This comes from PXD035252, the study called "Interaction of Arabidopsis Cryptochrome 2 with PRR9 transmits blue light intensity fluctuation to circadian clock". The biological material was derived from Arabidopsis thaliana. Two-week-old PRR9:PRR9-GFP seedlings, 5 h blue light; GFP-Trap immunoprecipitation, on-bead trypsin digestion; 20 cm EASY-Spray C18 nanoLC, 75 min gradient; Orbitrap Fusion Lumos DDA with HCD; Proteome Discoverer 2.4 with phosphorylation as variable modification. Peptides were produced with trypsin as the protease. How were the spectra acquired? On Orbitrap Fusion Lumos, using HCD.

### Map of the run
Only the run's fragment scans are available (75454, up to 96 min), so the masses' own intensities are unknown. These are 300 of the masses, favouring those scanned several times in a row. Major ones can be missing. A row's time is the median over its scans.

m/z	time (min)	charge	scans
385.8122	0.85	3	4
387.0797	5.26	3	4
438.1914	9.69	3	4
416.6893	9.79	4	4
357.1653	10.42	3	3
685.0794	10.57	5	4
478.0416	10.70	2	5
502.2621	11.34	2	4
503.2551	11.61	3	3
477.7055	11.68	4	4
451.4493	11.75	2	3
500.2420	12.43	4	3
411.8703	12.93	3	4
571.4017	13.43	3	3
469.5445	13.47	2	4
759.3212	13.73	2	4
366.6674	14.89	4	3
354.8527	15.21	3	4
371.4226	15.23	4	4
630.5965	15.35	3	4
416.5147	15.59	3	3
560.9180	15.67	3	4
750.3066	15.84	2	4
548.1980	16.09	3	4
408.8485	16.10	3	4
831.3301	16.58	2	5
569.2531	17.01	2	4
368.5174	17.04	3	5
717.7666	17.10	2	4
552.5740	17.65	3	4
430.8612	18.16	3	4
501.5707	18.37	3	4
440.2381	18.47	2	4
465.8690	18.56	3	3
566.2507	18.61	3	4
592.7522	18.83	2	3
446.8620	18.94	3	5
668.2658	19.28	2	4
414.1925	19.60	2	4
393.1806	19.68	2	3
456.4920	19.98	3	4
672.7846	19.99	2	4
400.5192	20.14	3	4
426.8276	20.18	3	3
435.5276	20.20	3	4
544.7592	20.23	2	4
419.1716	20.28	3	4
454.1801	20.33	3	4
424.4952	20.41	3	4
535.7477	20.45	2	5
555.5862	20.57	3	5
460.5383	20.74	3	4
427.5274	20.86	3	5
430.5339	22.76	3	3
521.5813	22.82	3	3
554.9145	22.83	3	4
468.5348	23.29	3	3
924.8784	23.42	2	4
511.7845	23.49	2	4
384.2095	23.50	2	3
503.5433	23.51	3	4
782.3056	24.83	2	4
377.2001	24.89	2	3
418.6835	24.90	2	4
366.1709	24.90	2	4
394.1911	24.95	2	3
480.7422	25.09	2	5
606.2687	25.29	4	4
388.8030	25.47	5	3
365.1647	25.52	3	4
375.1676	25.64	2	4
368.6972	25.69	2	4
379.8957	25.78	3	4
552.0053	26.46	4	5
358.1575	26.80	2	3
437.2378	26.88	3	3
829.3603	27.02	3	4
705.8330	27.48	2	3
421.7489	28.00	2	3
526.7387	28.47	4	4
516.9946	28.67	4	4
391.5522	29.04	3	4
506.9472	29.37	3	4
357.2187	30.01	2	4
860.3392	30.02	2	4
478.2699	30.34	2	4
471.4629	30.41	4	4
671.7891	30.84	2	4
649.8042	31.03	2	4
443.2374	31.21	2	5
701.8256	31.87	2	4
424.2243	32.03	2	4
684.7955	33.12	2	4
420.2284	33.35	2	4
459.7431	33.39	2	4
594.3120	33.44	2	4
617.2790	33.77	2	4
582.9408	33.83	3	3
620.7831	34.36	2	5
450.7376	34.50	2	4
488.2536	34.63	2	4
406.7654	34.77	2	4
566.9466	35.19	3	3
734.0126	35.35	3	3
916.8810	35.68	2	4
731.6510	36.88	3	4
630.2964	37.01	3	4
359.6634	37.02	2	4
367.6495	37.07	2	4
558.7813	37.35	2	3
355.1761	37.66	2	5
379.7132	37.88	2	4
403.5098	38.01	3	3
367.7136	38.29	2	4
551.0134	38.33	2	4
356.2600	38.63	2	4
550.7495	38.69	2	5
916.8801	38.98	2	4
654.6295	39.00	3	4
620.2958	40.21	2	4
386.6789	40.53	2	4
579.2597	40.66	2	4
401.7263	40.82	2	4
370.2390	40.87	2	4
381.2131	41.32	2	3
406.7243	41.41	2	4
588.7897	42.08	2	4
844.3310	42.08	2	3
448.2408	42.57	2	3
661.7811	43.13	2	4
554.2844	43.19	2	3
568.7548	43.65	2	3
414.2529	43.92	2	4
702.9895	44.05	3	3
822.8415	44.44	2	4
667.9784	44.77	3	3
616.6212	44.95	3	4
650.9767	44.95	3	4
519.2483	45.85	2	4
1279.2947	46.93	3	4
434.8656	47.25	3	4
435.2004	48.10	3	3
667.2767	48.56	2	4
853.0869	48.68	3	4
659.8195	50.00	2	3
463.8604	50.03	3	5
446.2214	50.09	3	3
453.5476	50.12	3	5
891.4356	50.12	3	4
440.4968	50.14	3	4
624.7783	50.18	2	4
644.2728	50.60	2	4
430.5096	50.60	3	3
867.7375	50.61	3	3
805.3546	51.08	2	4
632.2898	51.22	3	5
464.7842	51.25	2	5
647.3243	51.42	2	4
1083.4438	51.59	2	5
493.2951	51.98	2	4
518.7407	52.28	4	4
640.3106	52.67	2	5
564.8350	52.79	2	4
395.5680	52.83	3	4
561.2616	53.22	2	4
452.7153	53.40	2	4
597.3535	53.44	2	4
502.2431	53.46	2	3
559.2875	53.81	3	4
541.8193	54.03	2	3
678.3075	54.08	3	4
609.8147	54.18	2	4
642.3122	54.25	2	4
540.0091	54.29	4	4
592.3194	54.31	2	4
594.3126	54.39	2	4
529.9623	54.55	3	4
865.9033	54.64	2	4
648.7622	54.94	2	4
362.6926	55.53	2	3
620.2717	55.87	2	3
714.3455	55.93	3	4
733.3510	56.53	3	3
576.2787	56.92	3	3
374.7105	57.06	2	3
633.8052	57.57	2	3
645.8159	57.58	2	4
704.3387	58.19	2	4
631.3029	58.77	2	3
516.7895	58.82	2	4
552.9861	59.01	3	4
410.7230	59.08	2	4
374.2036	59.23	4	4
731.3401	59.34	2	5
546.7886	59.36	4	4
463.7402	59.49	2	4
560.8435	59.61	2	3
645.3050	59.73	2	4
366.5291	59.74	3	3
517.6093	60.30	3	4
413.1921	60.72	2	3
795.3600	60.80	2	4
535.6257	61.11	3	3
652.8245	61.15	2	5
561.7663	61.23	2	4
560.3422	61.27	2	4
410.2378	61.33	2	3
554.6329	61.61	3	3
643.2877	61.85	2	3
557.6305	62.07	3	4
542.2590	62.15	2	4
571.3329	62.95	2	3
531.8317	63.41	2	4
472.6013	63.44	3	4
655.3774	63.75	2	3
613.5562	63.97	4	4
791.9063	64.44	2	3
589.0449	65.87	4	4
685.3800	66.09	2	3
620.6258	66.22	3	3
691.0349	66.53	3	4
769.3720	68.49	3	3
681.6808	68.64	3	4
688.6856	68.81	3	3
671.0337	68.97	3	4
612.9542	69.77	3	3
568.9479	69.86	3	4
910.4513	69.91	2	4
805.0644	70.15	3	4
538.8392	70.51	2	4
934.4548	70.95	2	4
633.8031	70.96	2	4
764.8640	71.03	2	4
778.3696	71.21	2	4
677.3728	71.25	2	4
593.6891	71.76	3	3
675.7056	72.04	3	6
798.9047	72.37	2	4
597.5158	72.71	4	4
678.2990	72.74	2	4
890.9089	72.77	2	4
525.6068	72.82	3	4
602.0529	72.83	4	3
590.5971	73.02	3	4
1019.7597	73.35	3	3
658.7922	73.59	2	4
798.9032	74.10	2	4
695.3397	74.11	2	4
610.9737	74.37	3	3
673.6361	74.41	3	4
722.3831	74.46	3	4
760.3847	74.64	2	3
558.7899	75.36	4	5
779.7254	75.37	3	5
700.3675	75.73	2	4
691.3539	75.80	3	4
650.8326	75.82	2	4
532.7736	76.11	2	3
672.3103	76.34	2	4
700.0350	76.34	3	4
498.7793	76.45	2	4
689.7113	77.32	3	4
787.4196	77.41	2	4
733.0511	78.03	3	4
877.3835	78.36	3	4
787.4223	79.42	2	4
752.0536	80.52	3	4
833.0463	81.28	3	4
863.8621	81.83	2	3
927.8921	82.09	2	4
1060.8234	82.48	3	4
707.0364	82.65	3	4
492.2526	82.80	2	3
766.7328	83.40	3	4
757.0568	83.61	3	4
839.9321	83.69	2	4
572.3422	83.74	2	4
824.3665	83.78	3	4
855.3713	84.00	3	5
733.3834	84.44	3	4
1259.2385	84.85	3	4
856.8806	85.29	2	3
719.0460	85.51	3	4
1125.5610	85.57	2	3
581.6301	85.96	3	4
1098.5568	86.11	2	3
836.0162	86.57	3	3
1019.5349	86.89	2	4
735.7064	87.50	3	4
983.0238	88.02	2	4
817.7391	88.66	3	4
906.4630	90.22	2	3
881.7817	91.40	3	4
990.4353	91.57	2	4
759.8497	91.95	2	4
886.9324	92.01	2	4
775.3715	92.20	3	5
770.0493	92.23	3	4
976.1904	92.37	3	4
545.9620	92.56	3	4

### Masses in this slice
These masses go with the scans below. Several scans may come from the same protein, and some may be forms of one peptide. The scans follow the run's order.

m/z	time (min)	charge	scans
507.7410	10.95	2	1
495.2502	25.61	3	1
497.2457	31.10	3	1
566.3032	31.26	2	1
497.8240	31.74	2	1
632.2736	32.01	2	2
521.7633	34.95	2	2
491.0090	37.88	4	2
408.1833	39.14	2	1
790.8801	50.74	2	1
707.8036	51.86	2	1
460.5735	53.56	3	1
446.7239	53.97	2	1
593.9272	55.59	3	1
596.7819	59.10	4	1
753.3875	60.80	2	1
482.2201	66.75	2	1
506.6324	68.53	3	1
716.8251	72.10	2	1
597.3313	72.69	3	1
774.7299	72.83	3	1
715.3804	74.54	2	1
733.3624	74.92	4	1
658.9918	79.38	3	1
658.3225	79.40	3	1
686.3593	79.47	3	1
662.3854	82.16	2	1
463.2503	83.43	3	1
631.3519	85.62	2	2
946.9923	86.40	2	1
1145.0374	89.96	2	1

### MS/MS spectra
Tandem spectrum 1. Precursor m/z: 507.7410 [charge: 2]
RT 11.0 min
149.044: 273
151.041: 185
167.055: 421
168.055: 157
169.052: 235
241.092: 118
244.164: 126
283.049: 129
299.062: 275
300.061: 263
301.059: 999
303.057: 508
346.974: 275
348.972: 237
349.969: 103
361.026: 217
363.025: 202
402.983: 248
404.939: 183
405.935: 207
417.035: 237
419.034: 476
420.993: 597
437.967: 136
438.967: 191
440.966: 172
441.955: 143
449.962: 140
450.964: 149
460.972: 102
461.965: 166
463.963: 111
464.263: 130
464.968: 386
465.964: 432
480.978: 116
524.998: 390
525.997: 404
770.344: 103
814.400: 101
Candidates:
- EAPYQHGGR: tentative
Source protein: Uncharacterized protein (AXX17_At3g44550, A0A178V8C7), if the peptide is right
Peak assignments:
| m/z | ion |
|---|---|
| 814.400 | y7 |

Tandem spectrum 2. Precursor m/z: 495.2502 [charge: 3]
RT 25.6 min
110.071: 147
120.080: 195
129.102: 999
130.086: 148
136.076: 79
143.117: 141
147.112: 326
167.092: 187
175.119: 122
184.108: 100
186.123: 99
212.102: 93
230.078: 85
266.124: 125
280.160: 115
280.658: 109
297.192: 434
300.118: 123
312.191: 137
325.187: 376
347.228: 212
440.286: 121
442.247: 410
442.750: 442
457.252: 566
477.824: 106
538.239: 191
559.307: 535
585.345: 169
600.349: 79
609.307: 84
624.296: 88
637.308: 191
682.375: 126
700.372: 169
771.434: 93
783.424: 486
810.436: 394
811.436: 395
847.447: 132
Candidates:
- H(+57.02)AASNVFDKPGQR: tentative
- (+57.02)-HAASNVFDKPGQR: speculative
These differ only in where the modification sits.
Source protein: Uncharacterized protein (AXX17_At3g44550, A0A178V8C7), if the peptide is right
Peak assignments for the first candidate:
| m/z | ion |
|---|---|
| 110.071 | H immonium |
| 120.080 | F immonium |
| 167.092 | a1 |
| 175.119 | y1 |
| 266.124 | b2 |
| 457.252 | y4 |
| 538.239 | b5 |
| 585.345 | y5 |
| 609.307 | a6 |
| 637.308 | b6 |
| 700.372 | y6 |
| 847.447 | y7 |

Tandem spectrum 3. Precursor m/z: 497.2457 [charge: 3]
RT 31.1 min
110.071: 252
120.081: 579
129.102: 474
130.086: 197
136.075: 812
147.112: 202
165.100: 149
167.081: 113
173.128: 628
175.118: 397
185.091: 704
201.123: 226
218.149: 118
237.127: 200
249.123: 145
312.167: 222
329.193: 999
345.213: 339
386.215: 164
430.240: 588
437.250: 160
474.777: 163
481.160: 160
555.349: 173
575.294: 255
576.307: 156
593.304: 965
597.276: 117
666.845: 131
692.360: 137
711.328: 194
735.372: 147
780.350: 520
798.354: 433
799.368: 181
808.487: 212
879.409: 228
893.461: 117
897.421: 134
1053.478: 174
Candidates:
- TVVHC(+57.02)GGSVYTPGR: firm
Source protein: Endoglucanase 17 (At4g02290, O81416)
Peak assignments:
| m/z | ion |
|---|---|
| 110.071 | H immonium |
| 136.075 | Y immonium |
| 165.100 | y3^2 |
| 173.128 | a2 |
| 175.118 | y1 |
| 201.123 | b2 |
| 312.167 | y3-NH3 |
| 329.193 | y3 |
| 430.240 | y4 |
| 437.250 | b4 |
| 575.294 | y5-H2O |
| 593.304 | y5 |
| 597.276 | b5 |
| 711.328 | b7 |
| 780.350 | b8-H2O |
| 798.354 | b8 |
| 879.409 | b9-H2O |
| 897.421 | b9 |
| 1053.478 | y10 |

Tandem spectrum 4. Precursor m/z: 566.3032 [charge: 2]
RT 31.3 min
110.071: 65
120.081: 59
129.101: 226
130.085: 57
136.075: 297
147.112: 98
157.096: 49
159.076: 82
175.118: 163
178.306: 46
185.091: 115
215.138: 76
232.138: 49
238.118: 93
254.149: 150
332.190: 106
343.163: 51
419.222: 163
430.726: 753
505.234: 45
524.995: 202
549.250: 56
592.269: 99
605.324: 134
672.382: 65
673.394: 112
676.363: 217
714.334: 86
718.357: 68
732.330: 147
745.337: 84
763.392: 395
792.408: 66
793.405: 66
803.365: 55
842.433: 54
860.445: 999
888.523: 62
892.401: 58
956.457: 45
Candidates:
- ASLPSASVSGQK: firm
Source protein: Uncharacterized protein (AXX17_At3g44550, A0A178V8C7)
Peak assignments:
| m/z | ion |
|---|---|
| 129.101 | y1-H2O |
| 130.085 | y1-NH3 |
| 147.112 | y1 |
| 157.096 | internal PS-CO |
| 159.076 | b2 |
| 185.091 | internal PS |
| 254.149 | b3-H2O |
| 332.190 | y3 |
| 343.163 | internal PSAS |
| 419.222 | y4 |
| 430.726 | y9^2 |
| 605.324 | y6 |
| 676.363 | y7 |
| 763.392 | y8 |
| 842.433 | y9-H2O |
| 860.445 | y9 |

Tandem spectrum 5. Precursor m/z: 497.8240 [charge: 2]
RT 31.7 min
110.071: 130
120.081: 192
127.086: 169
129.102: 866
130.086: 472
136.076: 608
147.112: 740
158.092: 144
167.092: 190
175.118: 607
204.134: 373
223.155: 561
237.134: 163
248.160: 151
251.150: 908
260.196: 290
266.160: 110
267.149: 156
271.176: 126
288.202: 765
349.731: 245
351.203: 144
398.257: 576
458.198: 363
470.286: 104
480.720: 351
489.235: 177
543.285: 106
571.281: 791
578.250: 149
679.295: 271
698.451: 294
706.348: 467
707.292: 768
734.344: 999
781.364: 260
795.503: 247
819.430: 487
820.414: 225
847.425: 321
Candidates:
- AKPPIIVTR: good
Source protein: AT-hook motif nuclear-localized protein 27 (AHL27, Q9S7C9)
Peak assignments:
| m/z | ion |
|---|---|
| 158.092 | y1-NH3 |
| 175.118 | y1 |
| 349.731 | y6^2 |
| 398.257 | y7^2 |
| 698.451 | y6 |
| 795.503 | y7 |
Another precursor seems to contribute: GRDEIYLK/2 at m/z 497.27, with y1 147.112, y2 260.196, b4 458.198, b5 571.281, b6 734.344, b7 847.425

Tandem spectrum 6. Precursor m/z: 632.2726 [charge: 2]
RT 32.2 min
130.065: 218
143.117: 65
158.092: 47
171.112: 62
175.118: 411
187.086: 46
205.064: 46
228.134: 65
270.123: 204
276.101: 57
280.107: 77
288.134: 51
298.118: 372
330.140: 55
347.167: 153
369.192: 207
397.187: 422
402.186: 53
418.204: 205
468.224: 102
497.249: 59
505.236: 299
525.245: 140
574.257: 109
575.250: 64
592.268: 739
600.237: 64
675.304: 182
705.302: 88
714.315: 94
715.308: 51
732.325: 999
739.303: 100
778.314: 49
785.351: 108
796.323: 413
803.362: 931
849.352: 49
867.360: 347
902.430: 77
Candidates: not identified

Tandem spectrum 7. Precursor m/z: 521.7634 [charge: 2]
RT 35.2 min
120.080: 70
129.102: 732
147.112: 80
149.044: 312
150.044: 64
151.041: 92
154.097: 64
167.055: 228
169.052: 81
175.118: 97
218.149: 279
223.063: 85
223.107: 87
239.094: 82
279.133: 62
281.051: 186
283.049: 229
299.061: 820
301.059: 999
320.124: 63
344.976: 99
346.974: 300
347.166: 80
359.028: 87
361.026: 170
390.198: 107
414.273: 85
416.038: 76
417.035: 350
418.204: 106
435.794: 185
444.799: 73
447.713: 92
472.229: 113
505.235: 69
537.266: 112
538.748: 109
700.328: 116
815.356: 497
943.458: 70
Candidates:
- VKDYFGDAK: firm
Source protein: Protein HHL1, chloroplastic (HHL1, Q8LDL0)
Peak assignments:
| m/z | ion |
|---|---|
| 120.080 | F immonium |
| 129.102 | y1-H2O |
| 147.112 | y1 |
| 218.149 | y2 |
| 320.124 | internal FGD |
| 347.166 | b6-NH3^2 |
| 390.198 | y4 |
| 472.229 | y8^2 |
| 537.266 | y5 |
| 700.328 | y6 |
| 815.356 | y7 |
| 943.458 | y8 |

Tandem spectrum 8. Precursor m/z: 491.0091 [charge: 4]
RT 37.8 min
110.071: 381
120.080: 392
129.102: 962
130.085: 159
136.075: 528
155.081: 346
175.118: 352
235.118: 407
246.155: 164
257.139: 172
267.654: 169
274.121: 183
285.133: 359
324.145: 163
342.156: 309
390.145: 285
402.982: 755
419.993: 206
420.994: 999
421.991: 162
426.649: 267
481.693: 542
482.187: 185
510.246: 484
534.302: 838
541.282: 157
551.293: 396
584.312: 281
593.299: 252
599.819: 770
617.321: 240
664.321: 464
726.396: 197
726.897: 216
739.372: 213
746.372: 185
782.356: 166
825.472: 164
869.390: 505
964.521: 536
Candidates:
- HFGPAPGVPHSNTKPYVR: firm
Source protein: Large ribosomal subunit protein eL18x (RPL18C, Q940B0)
Peak assignments:
| m/z | ion |
|---|---|
| 110.071 | H immonium |
| 120.080 | F immonium |
| 136.075 | Y immonium |
| 155.081 | internal GP |
| 175.118 | y1 |
| 235.118 | internal PH |
| 257.139 | a2 |
| 267.654 | y4^2 |
| 285.133 | b2 |
| 324.145 | b3-H2O |
| 342.156 | b3 |
| 510.246 | b5 |
| 534.302 | y4 |
| 551.293 | y9^2 |
| 599.819 | y10^2 |
| 664.321 | b7 |
| 726.396 | y13^2 |
| 726.897 | y13^2 iso1 |
| 964.521 | y8 |

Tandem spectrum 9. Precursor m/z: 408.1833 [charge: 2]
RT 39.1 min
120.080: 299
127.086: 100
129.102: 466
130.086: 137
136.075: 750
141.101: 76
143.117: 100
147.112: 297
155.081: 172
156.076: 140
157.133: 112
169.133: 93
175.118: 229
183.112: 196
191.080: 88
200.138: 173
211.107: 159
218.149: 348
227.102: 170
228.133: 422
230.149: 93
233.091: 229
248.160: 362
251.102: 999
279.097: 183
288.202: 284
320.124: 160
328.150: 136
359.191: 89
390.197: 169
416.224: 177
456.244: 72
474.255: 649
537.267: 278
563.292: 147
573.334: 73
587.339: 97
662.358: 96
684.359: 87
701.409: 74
Against scan 7, the neutral mass is about 227.16 Da lighter. Shared peaks include that scan's y1, y2, y4 and y5.
Candidates:
- DYFGDAK: firm
Source protein: Protein HHL1, chloroplastic (HHL1, Q8LDL0)
Peak assignments:
| m/z | ion |
|---|---|
| 120.080 | F immonium |
| 129.102 | y1-H2O |
| 130.086 | y1-NH3 |
| 136.075 | Y immonium |
| 147.112 | y1 |
| 200.138 | y2-H2O |
| 218.149 | y2 |
| 251.102 | a2 |
| 279.097 | b2 |
| 320.124 | internal FGD |
| 390.197 | y4 |
| 537.267 | y5 |

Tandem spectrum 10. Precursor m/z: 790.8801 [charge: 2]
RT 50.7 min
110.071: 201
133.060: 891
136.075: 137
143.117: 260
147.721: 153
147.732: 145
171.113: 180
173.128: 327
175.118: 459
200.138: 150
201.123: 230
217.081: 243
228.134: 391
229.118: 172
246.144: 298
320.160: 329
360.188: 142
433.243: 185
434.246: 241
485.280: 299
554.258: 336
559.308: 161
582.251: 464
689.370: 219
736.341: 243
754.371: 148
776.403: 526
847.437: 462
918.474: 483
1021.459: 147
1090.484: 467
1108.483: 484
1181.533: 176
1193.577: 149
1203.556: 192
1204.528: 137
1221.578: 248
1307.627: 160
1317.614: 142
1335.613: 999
Candidates:
- SEVEHPGPSTSIGGIN: good
Source protein: Uncharacterized protein (AXX17_At3g44550, A0A178V8C7)
Peak assignments:
| m/z | ion |
|---|---|
| 110.071 | H immonium |
| 133.060 | y1 |
| 143.117 | internal IG-CO |
| 171.113 | internal IG |
| 173.128 | internal SI-CO |
| 201.123 | internal SI |
| 217.081 | b2 |
| 228.134 | y2-H2O |
| 229.118 | y2-NH3 |
| 246.144 | y2 |
| 360.188 | y4 |
| 554.258 | a5 |
| 582.251 | b5 |
| 1021.459 | b10 |
| 1090.484 | b11-H2O |
| 1108.483 | b11 |
| 1193.577 | a12 |
| 1203.556 | b12-H2O |
| 1221.578 | b12 |
| 1307.627 | a14 |
| 1317.614 | b14-H2O |
| 1335.613 | b14 |

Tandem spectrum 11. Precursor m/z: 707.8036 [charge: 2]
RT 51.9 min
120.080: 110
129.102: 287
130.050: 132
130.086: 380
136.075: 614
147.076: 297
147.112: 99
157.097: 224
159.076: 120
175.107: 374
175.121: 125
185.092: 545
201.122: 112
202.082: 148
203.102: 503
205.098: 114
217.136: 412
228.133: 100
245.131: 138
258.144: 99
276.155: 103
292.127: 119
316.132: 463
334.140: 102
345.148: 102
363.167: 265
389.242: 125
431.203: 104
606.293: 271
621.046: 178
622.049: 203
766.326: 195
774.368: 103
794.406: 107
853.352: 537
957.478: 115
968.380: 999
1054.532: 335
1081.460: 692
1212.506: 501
Candidates:
- TTMLDSC(+57.02)GC(+57.02)LEK: firm
Source protein: rRNA methyltransferase YlbH (At3g28460, A0A384LNF8)
Peak assignments:
| m/z | ion |
|---|---|
| 129.102 | y1-H2O |
| 130.086 | y1-NH3 |
| 147.112 | y1 |
| 175.107 | a2 |
| 185.092 | b2-H2O |
| 203.102 | b2 |
| 217.136 | internal ML-CO |
| 245.131 | internal ML |
| 258.144 | y2-H2O |
| 276.155 | y2 |
| 316.132 | b3-H2O |
| 334.140 | b3 |
| 389.242 | y3 |
| 606.293 | y5 |
| 766.326 | y6 |
| 853.352 | y7 |
| 968.380 | y8 |
| 1081.460 | y9 |
| 1212.506 | y10 |

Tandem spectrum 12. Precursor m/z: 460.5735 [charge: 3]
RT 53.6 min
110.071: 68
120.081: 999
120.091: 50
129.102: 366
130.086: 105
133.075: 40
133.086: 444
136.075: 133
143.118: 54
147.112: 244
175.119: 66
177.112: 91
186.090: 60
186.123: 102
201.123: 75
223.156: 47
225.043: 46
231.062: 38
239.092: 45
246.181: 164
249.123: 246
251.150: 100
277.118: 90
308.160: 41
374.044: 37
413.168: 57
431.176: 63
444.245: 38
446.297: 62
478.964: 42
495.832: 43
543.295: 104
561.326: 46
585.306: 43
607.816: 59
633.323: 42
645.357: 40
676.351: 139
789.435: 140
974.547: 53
Candidates:
- FEEGKLDDSIVK: firm
Source protein: Calcium-binding EF hand family protein (AN1_LOCUS2300, A0A654ECX6)
Peak assignments:
| m/z | ion |
|---|---|
| 120.081 | F immonium |
| 129.102 | y1-H2O |
| 130.086 | y1-NH3 |
| 147.112 | y1 |
| 186.123 | internal GK |
| 201.123 | internal SI |
| 231.062 | internal DD |
| 246.181 | y2 |
| 249.123 | a2 |
| 277.118 | b2 |
| 431.176 | internal LDDS |
| 446.297 | y4 |
| 543.295 | y10-H2O^2 |
| 561.326 | y5 |
| 607.816 | y11-H2O^2 |
| 676.351 | y6 |
| 789.435 | y7 |
| 974.547 | y9 |

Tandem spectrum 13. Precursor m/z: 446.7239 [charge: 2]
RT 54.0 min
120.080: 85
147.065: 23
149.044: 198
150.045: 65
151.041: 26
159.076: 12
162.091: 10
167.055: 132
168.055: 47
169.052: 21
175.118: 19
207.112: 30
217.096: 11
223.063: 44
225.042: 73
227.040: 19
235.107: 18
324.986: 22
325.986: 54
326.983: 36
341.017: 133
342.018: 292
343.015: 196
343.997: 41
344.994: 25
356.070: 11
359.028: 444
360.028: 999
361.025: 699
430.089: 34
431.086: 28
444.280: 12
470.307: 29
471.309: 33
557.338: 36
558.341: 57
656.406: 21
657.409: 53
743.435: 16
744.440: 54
Candidates:
- GEDFPSLK: tentative
Source protein: Uncharacterized protein (AXX17_At3g44550, A0A178V8C7), if the peptide is right
Peak assignments:
| m/z | ion |
|---|---|
| 120.080 | F immonium |
| 159.076 | a2 |
| 444.280 | y4 |

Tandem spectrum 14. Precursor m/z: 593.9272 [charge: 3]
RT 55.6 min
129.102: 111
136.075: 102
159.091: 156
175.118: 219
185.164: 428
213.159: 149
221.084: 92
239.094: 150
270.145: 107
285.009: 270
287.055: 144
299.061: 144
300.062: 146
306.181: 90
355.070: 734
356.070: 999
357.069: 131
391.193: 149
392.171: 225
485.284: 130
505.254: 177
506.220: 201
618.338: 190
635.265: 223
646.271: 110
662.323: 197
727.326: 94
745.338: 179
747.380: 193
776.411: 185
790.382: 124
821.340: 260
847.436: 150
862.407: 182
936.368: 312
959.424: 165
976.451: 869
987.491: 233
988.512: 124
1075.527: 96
Candidates:
- EKDSADVVDWEDSER: firm
Source protein: Uncharacterized protein (AXX17_At3g44550, A0A178V8C7)
Peak assignments:
| m/z | ion |
|---|---|
| 159.091 | W immonium |
| 175.118 | y1 |
| 391.193 | y3 |
| 506.220 | y4 |
| 635.265 | y5 |
| 646.271 | b6 |
| 727.326 | b7-H2O |
| 745.338 | b7 |
| 821.340 | y6 |
| 936.368 | y7 |
| 959.424 | b9 |
Another precursor seems to contribute: LVNDELIGC(+57.02)R/2 at m/z 594.81, with b2 213.159, y3 392.171, y4 505.254, y5 618.338, y6 747.380, y7 862.407, y8 976.451

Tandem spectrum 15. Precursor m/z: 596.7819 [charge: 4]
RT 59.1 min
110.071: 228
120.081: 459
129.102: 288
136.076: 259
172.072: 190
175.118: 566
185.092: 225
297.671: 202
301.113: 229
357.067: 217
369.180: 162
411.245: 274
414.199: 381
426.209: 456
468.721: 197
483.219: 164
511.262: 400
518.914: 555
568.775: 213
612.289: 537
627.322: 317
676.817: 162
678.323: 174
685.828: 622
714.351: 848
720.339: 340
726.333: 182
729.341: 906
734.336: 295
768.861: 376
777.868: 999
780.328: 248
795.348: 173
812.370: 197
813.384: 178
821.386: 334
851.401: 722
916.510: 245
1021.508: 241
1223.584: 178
Candidates:
- LGNELSESPSFSDGLHSSEHVR: firm
Source protein: Uncharacterized protein (AXX17_At3g44550, A0A178V8C7)
Peak assignments:
| m/z | ion |
|---|---|
| 110.071 | H immonium |
| 120.081 | F immonium |
| 172.072 | internal GN |
| 175.118 | y1 |
| 185.092 | internal SP |
| 301.113 | internal GNE |
| 411.245 | y3 |
| 414.199 | b4 |
| 426.209 | y7^2 |
| 511.262 | y9^2 |
| 518.914 | y14^3 |
| 568.775 | y10^2 |
| 612.289 | y11^2 |
| 627.322 | y5 |
| 676.817 | y12-H2O^2 |
| 685.828 | y12^2 |
| 714.351 | y6 |
| 720.339 | y13-H2O^2 |
| 726.333 | b7-NH3 |
| 729.341 | y13^2 |
| 768.861 | y14-H2O^2 |
| 777.868 | y14^2 |
| 812.370 | b8-H2O |
| 821.386 | y15^2 |
| 851.401 | y7 |
| 1021.508 | y9 |
| 1223.584 | y11 |

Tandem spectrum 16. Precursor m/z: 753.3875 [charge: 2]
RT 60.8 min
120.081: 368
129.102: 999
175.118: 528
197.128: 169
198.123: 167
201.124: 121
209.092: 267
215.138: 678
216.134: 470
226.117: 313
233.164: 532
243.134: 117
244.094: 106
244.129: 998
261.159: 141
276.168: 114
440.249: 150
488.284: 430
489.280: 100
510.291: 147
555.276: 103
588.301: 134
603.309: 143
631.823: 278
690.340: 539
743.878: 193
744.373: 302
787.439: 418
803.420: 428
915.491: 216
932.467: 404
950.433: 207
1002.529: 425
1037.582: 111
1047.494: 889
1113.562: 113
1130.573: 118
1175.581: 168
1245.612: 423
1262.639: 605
Candidates:
- FIDQSQGNNLLTR: firm
Source protein: RNA binding (RRM/RBD/RNP motifs) family protein (At2g28540, A0A178VWU0)
Peak assignments:
| m/z | ion |
|---|---|
| 120.081 | F immonium |
| 175.118 | y1 |
| 233.164 | a2 |
| 261.159 | b2 |
| 276.168 | y2 |
| 787.439 | y7 |
| 915.491 | y8 |
| 1002.529 | y9 |
| 1113.562 | y10-NH3 |
| 1245.612 | y11 |

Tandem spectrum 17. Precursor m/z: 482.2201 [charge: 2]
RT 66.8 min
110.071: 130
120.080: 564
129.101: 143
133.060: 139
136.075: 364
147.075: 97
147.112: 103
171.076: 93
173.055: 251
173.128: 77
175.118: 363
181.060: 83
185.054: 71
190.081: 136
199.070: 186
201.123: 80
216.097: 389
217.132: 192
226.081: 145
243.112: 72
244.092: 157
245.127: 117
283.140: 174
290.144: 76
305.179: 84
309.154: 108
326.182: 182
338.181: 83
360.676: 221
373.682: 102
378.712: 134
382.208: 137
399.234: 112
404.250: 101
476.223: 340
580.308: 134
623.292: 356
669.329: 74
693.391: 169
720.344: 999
Candidates:
- NEPFWDR: firm
Source protein: Uncharacterized protein (AXX17_At3g44550, A0A178V8C7)
Peak assignments:
| m/z | ion |
|---|---|
| 120.080 | F immonium |
| 175.118 | y1 |
| 216.097 | a2 |
| 217.132 | internal PF-CO |
| 226.081 | b2-H2O |
| 244.092 | b2 |
| 245.127 | internal PF |
| 290.144 | y2 |
| 360.676 | y5^2 |
| 476.223 | y3 |
| 623.292 | y4 |
| 720.344 | y5 |

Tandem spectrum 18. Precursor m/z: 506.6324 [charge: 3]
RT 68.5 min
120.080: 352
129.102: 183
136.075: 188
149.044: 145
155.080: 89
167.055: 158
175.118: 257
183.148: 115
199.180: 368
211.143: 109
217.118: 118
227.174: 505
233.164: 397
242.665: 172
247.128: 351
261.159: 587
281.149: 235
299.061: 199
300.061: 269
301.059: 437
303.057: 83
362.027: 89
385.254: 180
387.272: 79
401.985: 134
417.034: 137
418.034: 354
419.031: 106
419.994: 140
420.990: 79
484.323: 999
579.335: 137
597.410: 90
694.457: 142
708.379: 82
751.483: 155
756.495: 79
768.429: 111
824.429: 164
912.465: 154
Candidates:
- KKEYFAGPLPLVR: firm
Source protein: Uncharacterized protein (AXX17_At3g44550, A0A178V8C7)
Peak assignments:
| m/z | ion |
|---|---|
| 120.080 | F immonium |
| 129.102 | b2^2 |
| 136.075 | Y immonium |
| 175.118 | y1 |
| 242.665 | y4^2 |
| 387.272 | y3 |
| 484.323 | y4 |
| 597.410 | y5 |
| 694.457 | y6 |
| 751.483 | y7 |
| 824.429 | b7 |
Another precursor seems to contribute: ILTDYGFEGHPLR/3 at m/z 506.60, with b2 227.174, y3 385.254, y5 579.335, y6 708.379, y8 912.465

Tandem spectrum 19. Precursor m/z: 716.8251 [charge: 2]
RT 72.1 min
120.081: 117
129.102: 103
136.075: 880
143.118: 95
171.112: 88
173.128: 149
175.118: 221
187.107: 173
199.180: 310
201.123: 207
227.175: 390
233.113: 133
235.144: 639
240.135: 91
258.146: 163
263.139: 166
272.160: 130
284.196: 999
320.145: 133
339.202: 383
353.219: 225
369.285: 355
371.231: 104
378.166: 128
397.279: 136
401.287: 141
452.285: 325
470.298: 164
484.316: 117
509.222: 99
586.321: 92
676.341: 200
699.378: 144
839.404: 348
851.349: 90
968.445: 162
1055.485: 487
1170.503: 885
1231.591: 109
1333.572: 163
Candidates:
- VYDSEYC(+57.02)DILR: firm
Source protein: Sucrose synthase 1 (SUS1, P49040)
Peak assignments:
| m/z | ion |
|---|---|
| 136.075 | Y immonium |
| 175.118 | y1 |
| 199.180 | internal IL-CO |
| 227.175 | internal IL |
| 235.144 | a2 |
| 263.139 | b2 |
| 378.166 | b3 |
| 401.287 | y3 |
| 676.341 | y5 |
| 839.404 | y6 |
| 968.445 | y7 |
| 1055.485 | y8 |
| 1170.503 | y9 |
| 1333.572 | y10 |

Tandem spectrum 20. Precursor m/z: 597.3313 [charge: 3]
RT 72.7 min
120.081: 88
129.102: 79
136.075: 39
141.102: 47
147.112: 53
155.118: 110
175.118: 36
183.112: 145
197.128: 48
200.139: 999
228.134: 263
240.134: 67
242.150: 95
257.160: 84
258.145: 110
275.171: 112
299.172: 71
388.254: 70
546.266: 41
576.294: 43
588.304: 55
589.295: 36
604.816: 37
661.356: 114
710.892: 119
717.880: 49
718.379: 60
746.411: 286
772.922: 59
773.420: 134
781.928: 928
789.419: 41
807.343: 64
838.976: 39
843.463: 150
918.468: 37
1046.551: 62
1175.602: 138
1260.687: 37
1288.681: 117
Candidates:
- NIAAVIYRDEKEIQK: firm
Source protein: Protein HHL1, chloroplastic (HHL1, Q8LDL0)
Peak assignments:
| m/z | ion |
|---|---|
| 129.102 | y1-H2O |
| 136.075 | Y immonium |
| 147.112 | y1 |
| 200.139 | a2 |
| 228.134 | b2 |
| 242.150 | internal IQ |
| 257.160 | y2-H2O |
| 258.145 | y2-NH3 |
| 275.171 | y2 |
| 299.172 | b3 |
| 388.254 | y3 |
| 604.816 | y9^2 |
| 661.356 | y10^2 |
| 710.892 | y11^2 |
| 746.411 | y12^2 |
| 772.922 | y13-H2O^2 |
| 773.420 | y13-NH3^2 |
| 781.928 | y13^2 |

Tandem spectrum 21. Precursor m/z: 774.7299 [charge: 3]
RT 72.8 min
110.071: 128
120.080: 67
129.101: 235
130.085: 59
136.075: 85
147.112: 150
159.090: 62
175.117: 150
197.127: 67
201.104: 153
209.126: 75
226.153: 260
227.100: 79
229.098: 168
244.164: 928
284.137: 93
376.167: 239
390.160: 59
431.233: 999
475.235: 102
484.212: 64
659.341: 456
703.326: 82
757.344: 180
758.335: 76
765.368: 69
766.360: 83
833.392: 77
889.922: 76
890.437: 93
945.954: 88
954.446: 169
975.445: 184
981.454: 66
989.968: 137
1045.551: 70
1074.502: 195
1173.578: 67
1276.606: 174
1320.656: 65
Candidates:
- KPWQITGPC(+57.02)AHPEYLEAVPK as its M+1 isotope: good
Source protein: Furry (F13G24.260, Q9SD78)
Peak assignments:
| m/z | ion |
|---|---|
| 110.071 | H immonium |
| 129.101 | y1-H2O |
| 130.085 | y1-NH3 |
| 136.075 | Y immonium |
| 147.112 | y1 |
| 159.090 | W immonium |
| 209.126 | b2-NH3 |
| 226.153 | b2 |
| 244.164 | y2 |
| 390.160 | internal PEY |
| 703.326 | internal PEYLEA |
| 833.392 | b14^2 |
| 889.922 | b15^2 |
| 945.954 | b16-NH3^2 |
| 954.446 | b16^2 |
| 981.454 | b17-NH3^2 |
| 989.968 | b17^2 |
| 1045.551 | y9 |
| 1276.606 | b11 |

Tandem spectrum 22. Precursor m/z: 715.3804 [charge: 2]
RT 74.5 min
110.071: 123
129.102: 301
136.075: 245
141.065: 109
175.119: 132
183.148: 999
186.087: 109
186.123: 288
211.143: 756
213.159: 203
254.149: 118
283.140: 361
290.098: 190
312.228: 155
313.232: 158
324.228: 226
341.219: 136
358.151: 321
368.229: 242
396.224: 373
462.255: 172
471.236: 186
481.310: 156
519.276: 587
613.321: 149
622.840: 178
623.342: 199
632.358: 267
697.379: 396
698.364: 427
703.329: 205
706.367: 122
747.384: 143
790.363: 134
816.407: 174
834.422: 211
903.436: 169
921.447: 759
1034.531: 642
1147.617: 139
Candidates:
- GGAPIISSDIGKDSL: firm
Source protein: Uncharacterized protein (AXX17_At3g44550, A0A178V8C7)
Peak assignments:
| m/z | ion |
|---|---|
| 183.148 | internal PI-CO |
| 186.087 | b3 |
| 186.123 | internal GK |
| 211.143 | internal PI |
| 283.140 | b4 |
| 290.098 | internal SSD |
| 324.228 | internal PII |
| 368.229 | a5 |
| 396.224 | b5 |
| 462.255 | y4 |
| 519.276 | y5 |
| 613.321 | internal PIISSD |
| 622.840 | y12^2 |
| 623.342 | y12^2 iso1 |
| 632.358 | y6 |
| 706.367 | parent-H2O^2 |
| 747.384 | y7 |
| 816.407 | y8-H2O |
| 834.422 | y8 |
| 903.436 | y9-H2O |
| 921.447 | y9 |
| 1034.531 | y10 |
| 1147.617 | y11 |

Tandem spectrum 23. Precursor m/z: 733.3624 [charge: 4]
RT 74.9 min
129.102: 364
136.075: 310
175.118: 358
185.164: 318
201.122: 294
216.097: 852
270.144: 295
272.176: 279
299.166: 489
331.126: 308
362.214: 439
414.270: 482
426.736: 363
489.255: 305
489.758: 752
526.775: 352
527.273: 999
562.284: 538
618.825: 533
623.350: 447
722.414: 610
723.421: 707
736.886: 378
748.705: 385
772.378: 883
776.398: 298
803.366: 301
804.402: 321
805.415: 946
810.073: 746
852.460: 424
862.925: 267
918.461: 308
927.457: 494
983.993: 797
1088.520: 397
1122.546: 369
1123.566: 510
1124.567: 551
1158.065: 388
Candidates:
- TNSTVLANYIEDHHVLPGSGIDEHRR: good
Source protein: Uncharacterized protein (AXX17_At3g44550, A0A178V8C7)
Peak assignments:
| m/z | ion |
|---|---|
| 136.075 | Y immonium |
| 175.118 | y1 |
| 201.122 | internal TV |
| 216.097 | b2 |
| 299.166 | y4^2 |
| 562.284 | y10^2 |
| 618.825 | y11^2 |
| 736.886 | y13^2 |
| 748.705 | y19^3 |
| 772.378 | y20^3 |
| 805.415 | y14^2 |
| 810.073 | y21^3 |
| 862.925 | y15^2 |
| 927.457 | y16^2 |
| 983.993 | y17^2 |
| 1122.546 | y19^2 |
| 1123.566 | y10 |
| 1124.567 | y10 iso1 |
| 1158.065 | y20^2 |

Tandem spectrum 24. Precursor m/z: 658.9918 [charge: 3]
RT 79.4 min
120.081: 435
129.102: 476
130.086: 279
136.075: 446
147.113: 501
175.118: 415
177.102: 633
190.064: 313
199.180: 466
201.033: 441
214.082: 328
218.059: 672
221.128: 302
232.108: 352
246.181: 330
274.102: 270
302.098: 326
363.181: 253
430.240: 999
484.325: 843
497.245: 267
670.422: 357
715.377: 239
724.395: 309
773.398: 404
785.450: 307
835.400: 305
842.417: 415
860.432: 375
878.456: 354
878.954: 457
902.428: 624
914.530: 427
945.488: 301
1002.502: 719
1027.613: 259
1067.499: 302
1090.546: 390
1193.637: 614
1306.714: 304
Candidates:
- GC(+57.02)SSSSTISEDKFLDIVK as its M+2 isotope: good
Source protein: Uncharacterized protein (AXX17_At3g44550, A0A178V8C7)
Peak assignments:
| m/z | ion |
|---|---|
| 120.081 | F immonium |
| 129.102 | y1-H2O |
| 130.086 | y1-NH3 |
| 147.113 | y1 |
| 190.064 | a2 |
| 218.059 | b2 |
| 246.181 | y2 |
| 878.456 | y16^2 |
| 878.954 | y16^2 iso1 |
| 1193.637 | y10 |
| 1306.714 | y11 |

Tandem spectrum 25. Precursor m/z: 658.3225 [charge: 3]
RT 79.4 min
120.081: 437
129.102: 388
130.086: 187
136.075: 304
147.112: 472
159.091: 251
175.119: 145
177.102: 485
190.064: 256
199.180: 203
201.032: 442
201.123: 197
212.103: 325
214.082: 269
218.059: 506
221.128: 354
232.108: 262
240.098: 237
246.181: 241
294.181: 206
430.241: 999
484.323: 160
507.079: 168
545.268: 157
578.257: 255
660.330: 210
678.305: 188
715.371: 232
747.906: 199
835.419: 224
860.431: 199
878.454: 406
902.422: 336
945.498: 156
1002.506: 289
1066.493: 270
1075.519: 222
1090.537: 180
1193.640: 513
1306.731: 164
Candidates:
- GC(+57.02)SSSSTISEDKFLDIVK: good
Source protein: Uncharacterized protein (AXX17_At3g44550, A0A178V8C7)
Peak assignments:
| m/z | ion |
|---|---|
| 120.081 | F immonium |
| 129.102 | y1-H2O |
| 130.086 | y1-NH3 |
| 147.112 | y1 |
| 190.064 | a2 |
| 218.059 | b2 |
| 246.181 | y2 |
| 747.906 | y13^2 |
| 878.454 | y16^2 |
| 1193.640 | y10 |
| 1306.731 | y11 |

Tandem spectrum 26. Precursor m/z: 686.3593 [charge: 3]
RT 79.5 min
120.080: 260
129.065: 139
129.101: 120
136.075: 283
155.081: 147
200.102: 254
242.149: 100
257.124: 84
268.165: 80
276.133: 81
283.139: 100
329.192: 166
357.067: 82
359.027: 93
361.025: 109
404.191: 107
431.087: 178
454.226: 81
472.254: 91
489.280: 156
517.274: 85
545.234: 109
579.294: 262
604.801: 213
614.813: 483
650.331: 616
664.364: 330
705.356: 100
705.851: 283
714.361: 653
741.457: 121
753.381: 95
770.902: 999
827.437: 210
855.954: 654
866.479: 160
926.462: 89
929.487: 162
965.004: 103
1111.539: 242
Candidates:
- GAAFGILQAAGGC(+57.02)PTSLRPGR: firm
Source protein: rRNA methyltransferase YlbH (At3g28460, A0A384LNF8)
Peak assignments:
| m/z | ion |
|---|---|
| 120.080 | F immonium |
| 129.065 | b2 |
| 155.081 | internal PG |
| 200.102 | b3 |
| 242.149 | internal LQ |
| 257.124 | internal AAGG |
| 276.133 | internal AFG |
| 329.192 | y3 |
| 404.191 | b5 |
| 489.280 | a6 |
| 517.274 | b6 |
| 579.294 | y11^2 |
| 614.813 | y12^2 |
| 650.331 | y13^2 |
| 705.356 | y14-H2O^2 |
| 705.851 | y14-NH3^2 |
| 714.361 | y14^2 |
| 770.902 | y15^2 |
| 827.437 | y16^2 |
| 855.954 | y17^2 |
| 866.479 | y8-NH3 |
| 929.487 | y18^2 |
| 965.004 | y19^2 |
Another precursor seems to contribute: YPGGAFDPLGYSK/2 at m/z 686.33, with y4 454.226, y6 664.364, y8 926.462, y11 1111.539

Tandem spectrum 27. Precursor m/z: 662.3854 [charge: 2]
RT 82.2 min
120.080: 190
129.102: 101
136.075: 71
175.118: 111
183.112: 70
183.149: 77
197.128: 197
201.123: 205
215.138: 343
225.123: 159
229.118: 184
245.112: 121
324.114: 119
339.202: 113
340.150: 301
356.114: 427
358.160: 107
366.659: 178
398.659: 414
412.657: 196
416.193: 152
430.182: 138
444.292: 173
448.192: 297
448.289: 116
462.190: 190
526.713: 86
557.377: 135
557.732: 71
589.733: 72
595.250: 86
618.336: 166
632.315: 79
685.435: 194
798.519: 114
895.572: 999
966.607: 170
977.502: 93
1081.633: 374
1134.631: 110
Candidates:
- EIDAPLQIGIVR: firm
Source protein: Uncharacterized protein (AXX17_At3g44550, A0A178V8C7)
Peak assignments:
| m/z | ion |
|---|---|
| 175.118 | y1 |
| 201.123 | internal ID-CO |
| 215.138 | a2 |
| 225.123 | b2-H2O |
| 229.118 | internal ID |
| 339.202 | internal PLQ |
| 340.150 | b3-H2O |
| 358.160 | b3 |
| 444.292 | y4 |
| 448.289 | y8^2 |
| 557.377 | y5 |
| 685.435 | y6 |
| 798.519 | y7 |
| 895.572 | y8 |
| 966.607 | y9 |
| 1081.633 | y10 |

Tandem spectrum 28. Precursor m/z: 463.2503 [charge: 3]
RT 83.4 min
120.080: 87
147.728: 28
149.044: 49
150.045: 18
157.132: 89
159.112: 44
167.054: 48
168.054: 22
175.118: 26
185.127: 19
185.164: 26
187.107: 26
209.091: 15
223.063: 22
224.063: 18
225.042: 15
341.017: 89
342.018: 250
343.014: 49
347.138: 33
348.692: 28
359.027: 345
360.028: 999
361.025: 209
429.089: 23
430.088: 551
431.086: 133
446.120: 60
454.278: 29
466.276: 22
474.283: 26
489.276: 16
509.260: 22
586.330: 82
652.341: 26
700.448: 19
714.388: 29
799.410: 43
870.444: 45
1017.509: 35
Candidates:
- AISVFAFADKYR: good
Source protein: Endoglucanase 17 (At4g02290, O81416)
Peak assignments:
| m/z | ion |
|---|---|
| 120.080 | F immonium |
| 157.132 | a2 |
| 175.118 | y1 |
| 185.127 | b2 |
| 466.276 | y3 |
| 509.260 | y8^2 |
| 652.341 | y5 |
| 799.410 | y6 |
| 870.444 | y7 |
| 1017.509 | y8 |

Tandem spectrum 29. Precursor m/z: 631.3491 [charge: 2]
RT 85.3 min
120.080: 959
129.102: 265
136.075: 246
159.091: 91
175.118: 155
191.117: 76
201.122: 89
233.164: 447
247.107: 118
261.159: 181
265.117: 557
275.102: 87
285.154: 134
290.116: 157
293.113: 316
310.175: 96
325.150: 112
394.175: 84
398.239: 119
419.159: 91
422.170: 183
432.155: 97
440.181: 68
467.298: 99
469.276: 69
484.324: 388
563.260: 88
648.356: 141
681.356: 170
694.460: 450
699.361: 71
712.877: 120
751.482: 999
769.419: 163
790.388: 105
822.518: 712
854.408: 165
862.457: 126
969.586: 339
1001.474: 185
Relative to scan 18, this peptide measures about 256.19 Da lighter. Recurring here: that scan's y1, y4, y6 and y7.
Candidates:
- EYFAGPLPLVR: firm
Source protein: Uncharacterized protein (AXX17_At3g44550, A0A178V8C7)
Peak assignments:
| m/z | ion |
|---|---|
| 120.080 | F immonium |
| 136.075 | Y immonium |
| 175.118 | y1 |
| 265.117 | a2 |
| 275.102 | b2-H2O |
| 293.113 | b2 |
| 422.170 | b3-H2O |
| 440.181 | b3 |
| 467.298 | y4-NH3 |
| 484.324 | y4 |
| 694.460 | y6 |
| 751.482 | y7 |
| 822.518 | y8 |
| 969.586 | y9 |

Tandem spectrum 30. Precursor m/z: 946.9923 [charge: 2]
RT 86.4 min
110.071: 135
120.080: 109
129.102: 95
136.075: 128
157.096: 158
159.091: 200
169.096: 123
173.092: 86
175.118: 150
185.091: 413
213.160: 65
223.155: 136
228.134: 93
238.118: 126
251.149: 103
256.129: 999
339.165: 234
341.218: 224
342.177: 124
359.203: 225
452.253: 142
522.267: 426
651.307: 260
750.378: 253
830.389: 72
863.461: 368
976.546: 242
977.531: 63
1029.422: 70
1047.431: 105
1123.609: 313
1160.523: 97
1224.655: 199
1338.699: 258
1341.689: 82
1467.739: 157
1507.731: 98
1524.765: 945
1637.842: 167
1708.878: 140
Candidates:
- SPAIGENTFILVEYPSR: firm
Source protein: rRNA methyltransferase YlbH (At3g28460, A0A384LNF8)
Peak assignments:
| m/z | ion |
|---|---|
| 120.080 | F immonium |
| 136.075 | Y immonium |
| 157.096 | a2 |
| 169.096 | internal PA |
| 175.118 | y1 |
| 185.091 | b2 |
| 213.160 | internal LV |
| 228.134 | a3 |
| 238.118 | b3-H2O |
| 256.129 | b3 |
| 342.177 | y3-NH3 |
| 359.203 | y3 |
| 522.267 | y4 |
| 651.307 | y5 |
| 750.378 | y6 |
| 863.461 | y7 |
| 976.546 | y8 |
| 1123.609 | y9 |
| 1224.655 | y10 |
| 1338.699 | y11 |
| 1467.739 | y12 |
| 1507.731 | y13-NH3 |
| 1524.765 | y13 |
| 1637.842 | y14 |
| 1708.878 | y15 |

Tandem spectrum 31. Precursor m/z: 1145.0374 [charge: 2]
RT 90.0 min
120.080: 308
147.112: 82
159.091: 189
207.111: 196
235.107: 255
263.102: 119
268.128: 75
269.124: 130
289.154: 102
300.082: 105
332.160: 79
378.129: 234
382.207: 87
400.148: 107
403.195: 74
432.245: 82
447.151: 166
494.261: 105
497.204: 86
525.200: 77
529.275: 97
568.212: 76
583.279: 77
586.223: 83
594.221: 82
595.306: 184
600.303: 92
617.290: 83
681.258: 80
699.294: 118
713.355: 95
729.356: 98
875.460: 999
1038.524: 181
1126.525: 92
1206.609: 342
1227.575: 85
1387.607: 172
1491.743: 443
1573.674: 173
Candidates:
- SFFDDSVPSTPAYPGNLFAEK: good
Source protein: Calcium-binding EF hand family protein (AN1_LOCUS2300, A0A654ECX6)
Peak assignments:
| m/z | ion |
|---|---|
| 120.080 | F immonium |
| 147.112 | y1 |
| 207.111 | a2 |
| 235.107 | b2 |
| 263.102 | internal FD |
| 269.124 | internal PGN |
| 332.160 | internal PAY |
| 378.129 | internal FDD |
| 382.207 | internal PGNL |
| 494.261 | y4 |
| 497.204 | b4 |
| 525.200 | internal FFDD |
| 529.275 | internal PGNLF |
| 594.221 | b5-H2O |
| 617.290 | internal PSTPAY |
| 875.460 | y8 |
| 1038.524 | y9 |
| 1206.609 | y11 |
| 1491.743 | y14 |

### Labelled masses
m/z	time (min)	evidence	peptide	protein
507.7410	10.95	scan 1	EAPYQHGGR (uncertain)	Uncharacterized protein (A0A178V8C7), if the peptide is right
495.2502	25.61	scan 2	H(+57.02)AASNVFDKPGQR (uncertain)	Uncharacterized protein (A0A178V8C7), if the peptide is right
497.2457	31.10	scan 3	TVVHC(+57.02)GGSVYTPGR	At4g02290
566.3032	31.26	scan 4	ASLPSASVSGQK	Uncharacterized protein (A0A178V8C7)
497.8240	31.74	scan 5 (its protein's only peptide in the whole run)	AKPPIIVTR	AHL27 (rests on one peptide)
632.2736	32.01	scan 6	unlabelled	-
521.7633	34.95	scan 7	VKDYFGDAK	HHL1
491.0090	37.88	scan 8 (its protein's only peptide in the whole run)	HFGPAPGVPHSNTKPYVR	RPL18C (rests on one peptide)
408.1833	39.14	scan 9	DYFGDAK	HHL1
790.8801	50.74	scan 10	SEVEHPGPSTSIGGIN	Uncharacterized protein (A0A178V8C7)
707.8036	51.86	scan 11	TTMLDSC(+57.02)GC(+57.02)LEK	rRNA methyltransferase YlbH (A0A384LNF8)
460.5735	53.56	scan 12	FEEGKLDDSIVK	Calcium-binding EF hand family protein (A0A654ECX6)
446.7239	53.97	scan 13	GEDFPSLK (uncertain)	Uncharacterized protein (A0A178V8C7), if the peptide is right
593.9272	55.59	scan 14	EKDSADVVDWEDSER	Uncharacterized protein (A0A178V8C7)
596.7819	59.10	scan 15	LGNELSESPSFSDGLHSSEHVR	Uncharacterized protein (A0A178V8C7)
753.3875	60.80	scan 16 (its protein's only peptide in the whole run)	FIDQSQGNNLLTR	RNA binding (RRM/RBD/RNP motifs) family protein (A0A178VWU0) (rests on one peptide)
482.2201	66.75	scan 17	NEPFWDR	Uncharacterized protein (A0A178V8C7)
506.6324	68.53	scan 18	KKEYFAGPLPLVR	Uncharacterized protein (A0A178V8C7)
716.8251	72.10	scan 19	VYDSEYC(+57.02)DILR	SUS1
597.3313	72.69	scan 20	NIAAVIYRDEKEIQK	HHL1
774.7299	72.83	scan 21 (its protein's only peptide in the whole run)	KPWQITGPC(+57.02)AHPEYLEAVPK as its M+1 isotope	F13G24.260 (rests on one peptide)
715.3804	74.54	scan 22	GGAPIISSDIGKDSL	Uncharacterized protein (A0A178V8C7)
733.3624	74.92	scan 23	TNSTVLANYIEDHHVLPGSGIDEHRR	Uncharacterized protein (A0A178V8C7)
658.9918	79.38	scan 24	GC(+57.02)SSSSTISEDKFLDIVK as its M+2 isotope	Uncharacterized protein (A0A178V8C7)
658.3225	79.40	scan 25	GC(+57.02)SSSSTISEDKFLDIVK	Uncharacterized protein (A0A178V8C7)
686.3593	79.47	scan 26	GAAFGILQAAGGC(+57.02)PTSLRPGR	rRNA methyltransferase YlbH (A0A384LNF8)
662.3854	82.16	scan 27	EIDAPLQIGIVR	Uncharacterized protein (A0A178V8C7)
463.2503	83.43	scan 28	AISVFAFADKYR	At4g02290
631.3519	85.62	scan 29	EYFAGPLPLVR	Uncharacterized protein (A0A178V8C7)
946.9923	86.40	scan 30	SPAIGENTFILVEYPSR	rRNA methyltransferase YlbH (A0A384LNF8)
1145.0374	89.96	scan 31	SFFDDSVPSTPAYPGNLFAEK	Calcium-binding EF hand family protein (A0A654ECX6)

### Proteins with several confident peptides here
- Scans 3 and 28: 2 peptides of Endoglucanase 17 (At4g02290, O81416). These scans cover residues 227-238 and 385-398 of its 516 residues.
- Scans 4, 10, 14, 15, 17, 18, 22, 23, 24, 25, 27 and 29: 11 peptides of Uncharacterized protein (AXX17_At3g44550, A0A178V8C7). These scans cover residues 187-198, 243-277, 307-313, 625-657, 846-861, 868-893, 949-963 and 1488-1499 of its 2221 residues. Scans 1, 2 and 13 may belong here too.
- Scans 7, 9 and 20: 3 peptides of Protein HHL1, chloroplastic (HHL1, Q8LDL0). These scans cover residues 130-144 and 196-204 of its 231 residues.
- Scans 11, 26 and 30: 3 peptides of rRNA methyltransferase YlbH (At3g28460, A0A384LNF8). These scans cover residues 143-163 and 261-289 of its 314 residues.
- Scans 12 and 31: 2 peptides of Calcium-binding EF hand family protein (AN1_LOCUS2300, A0A654ECX6). These scans cover residues 732-743 and 1027-1047 of its 1248 residues.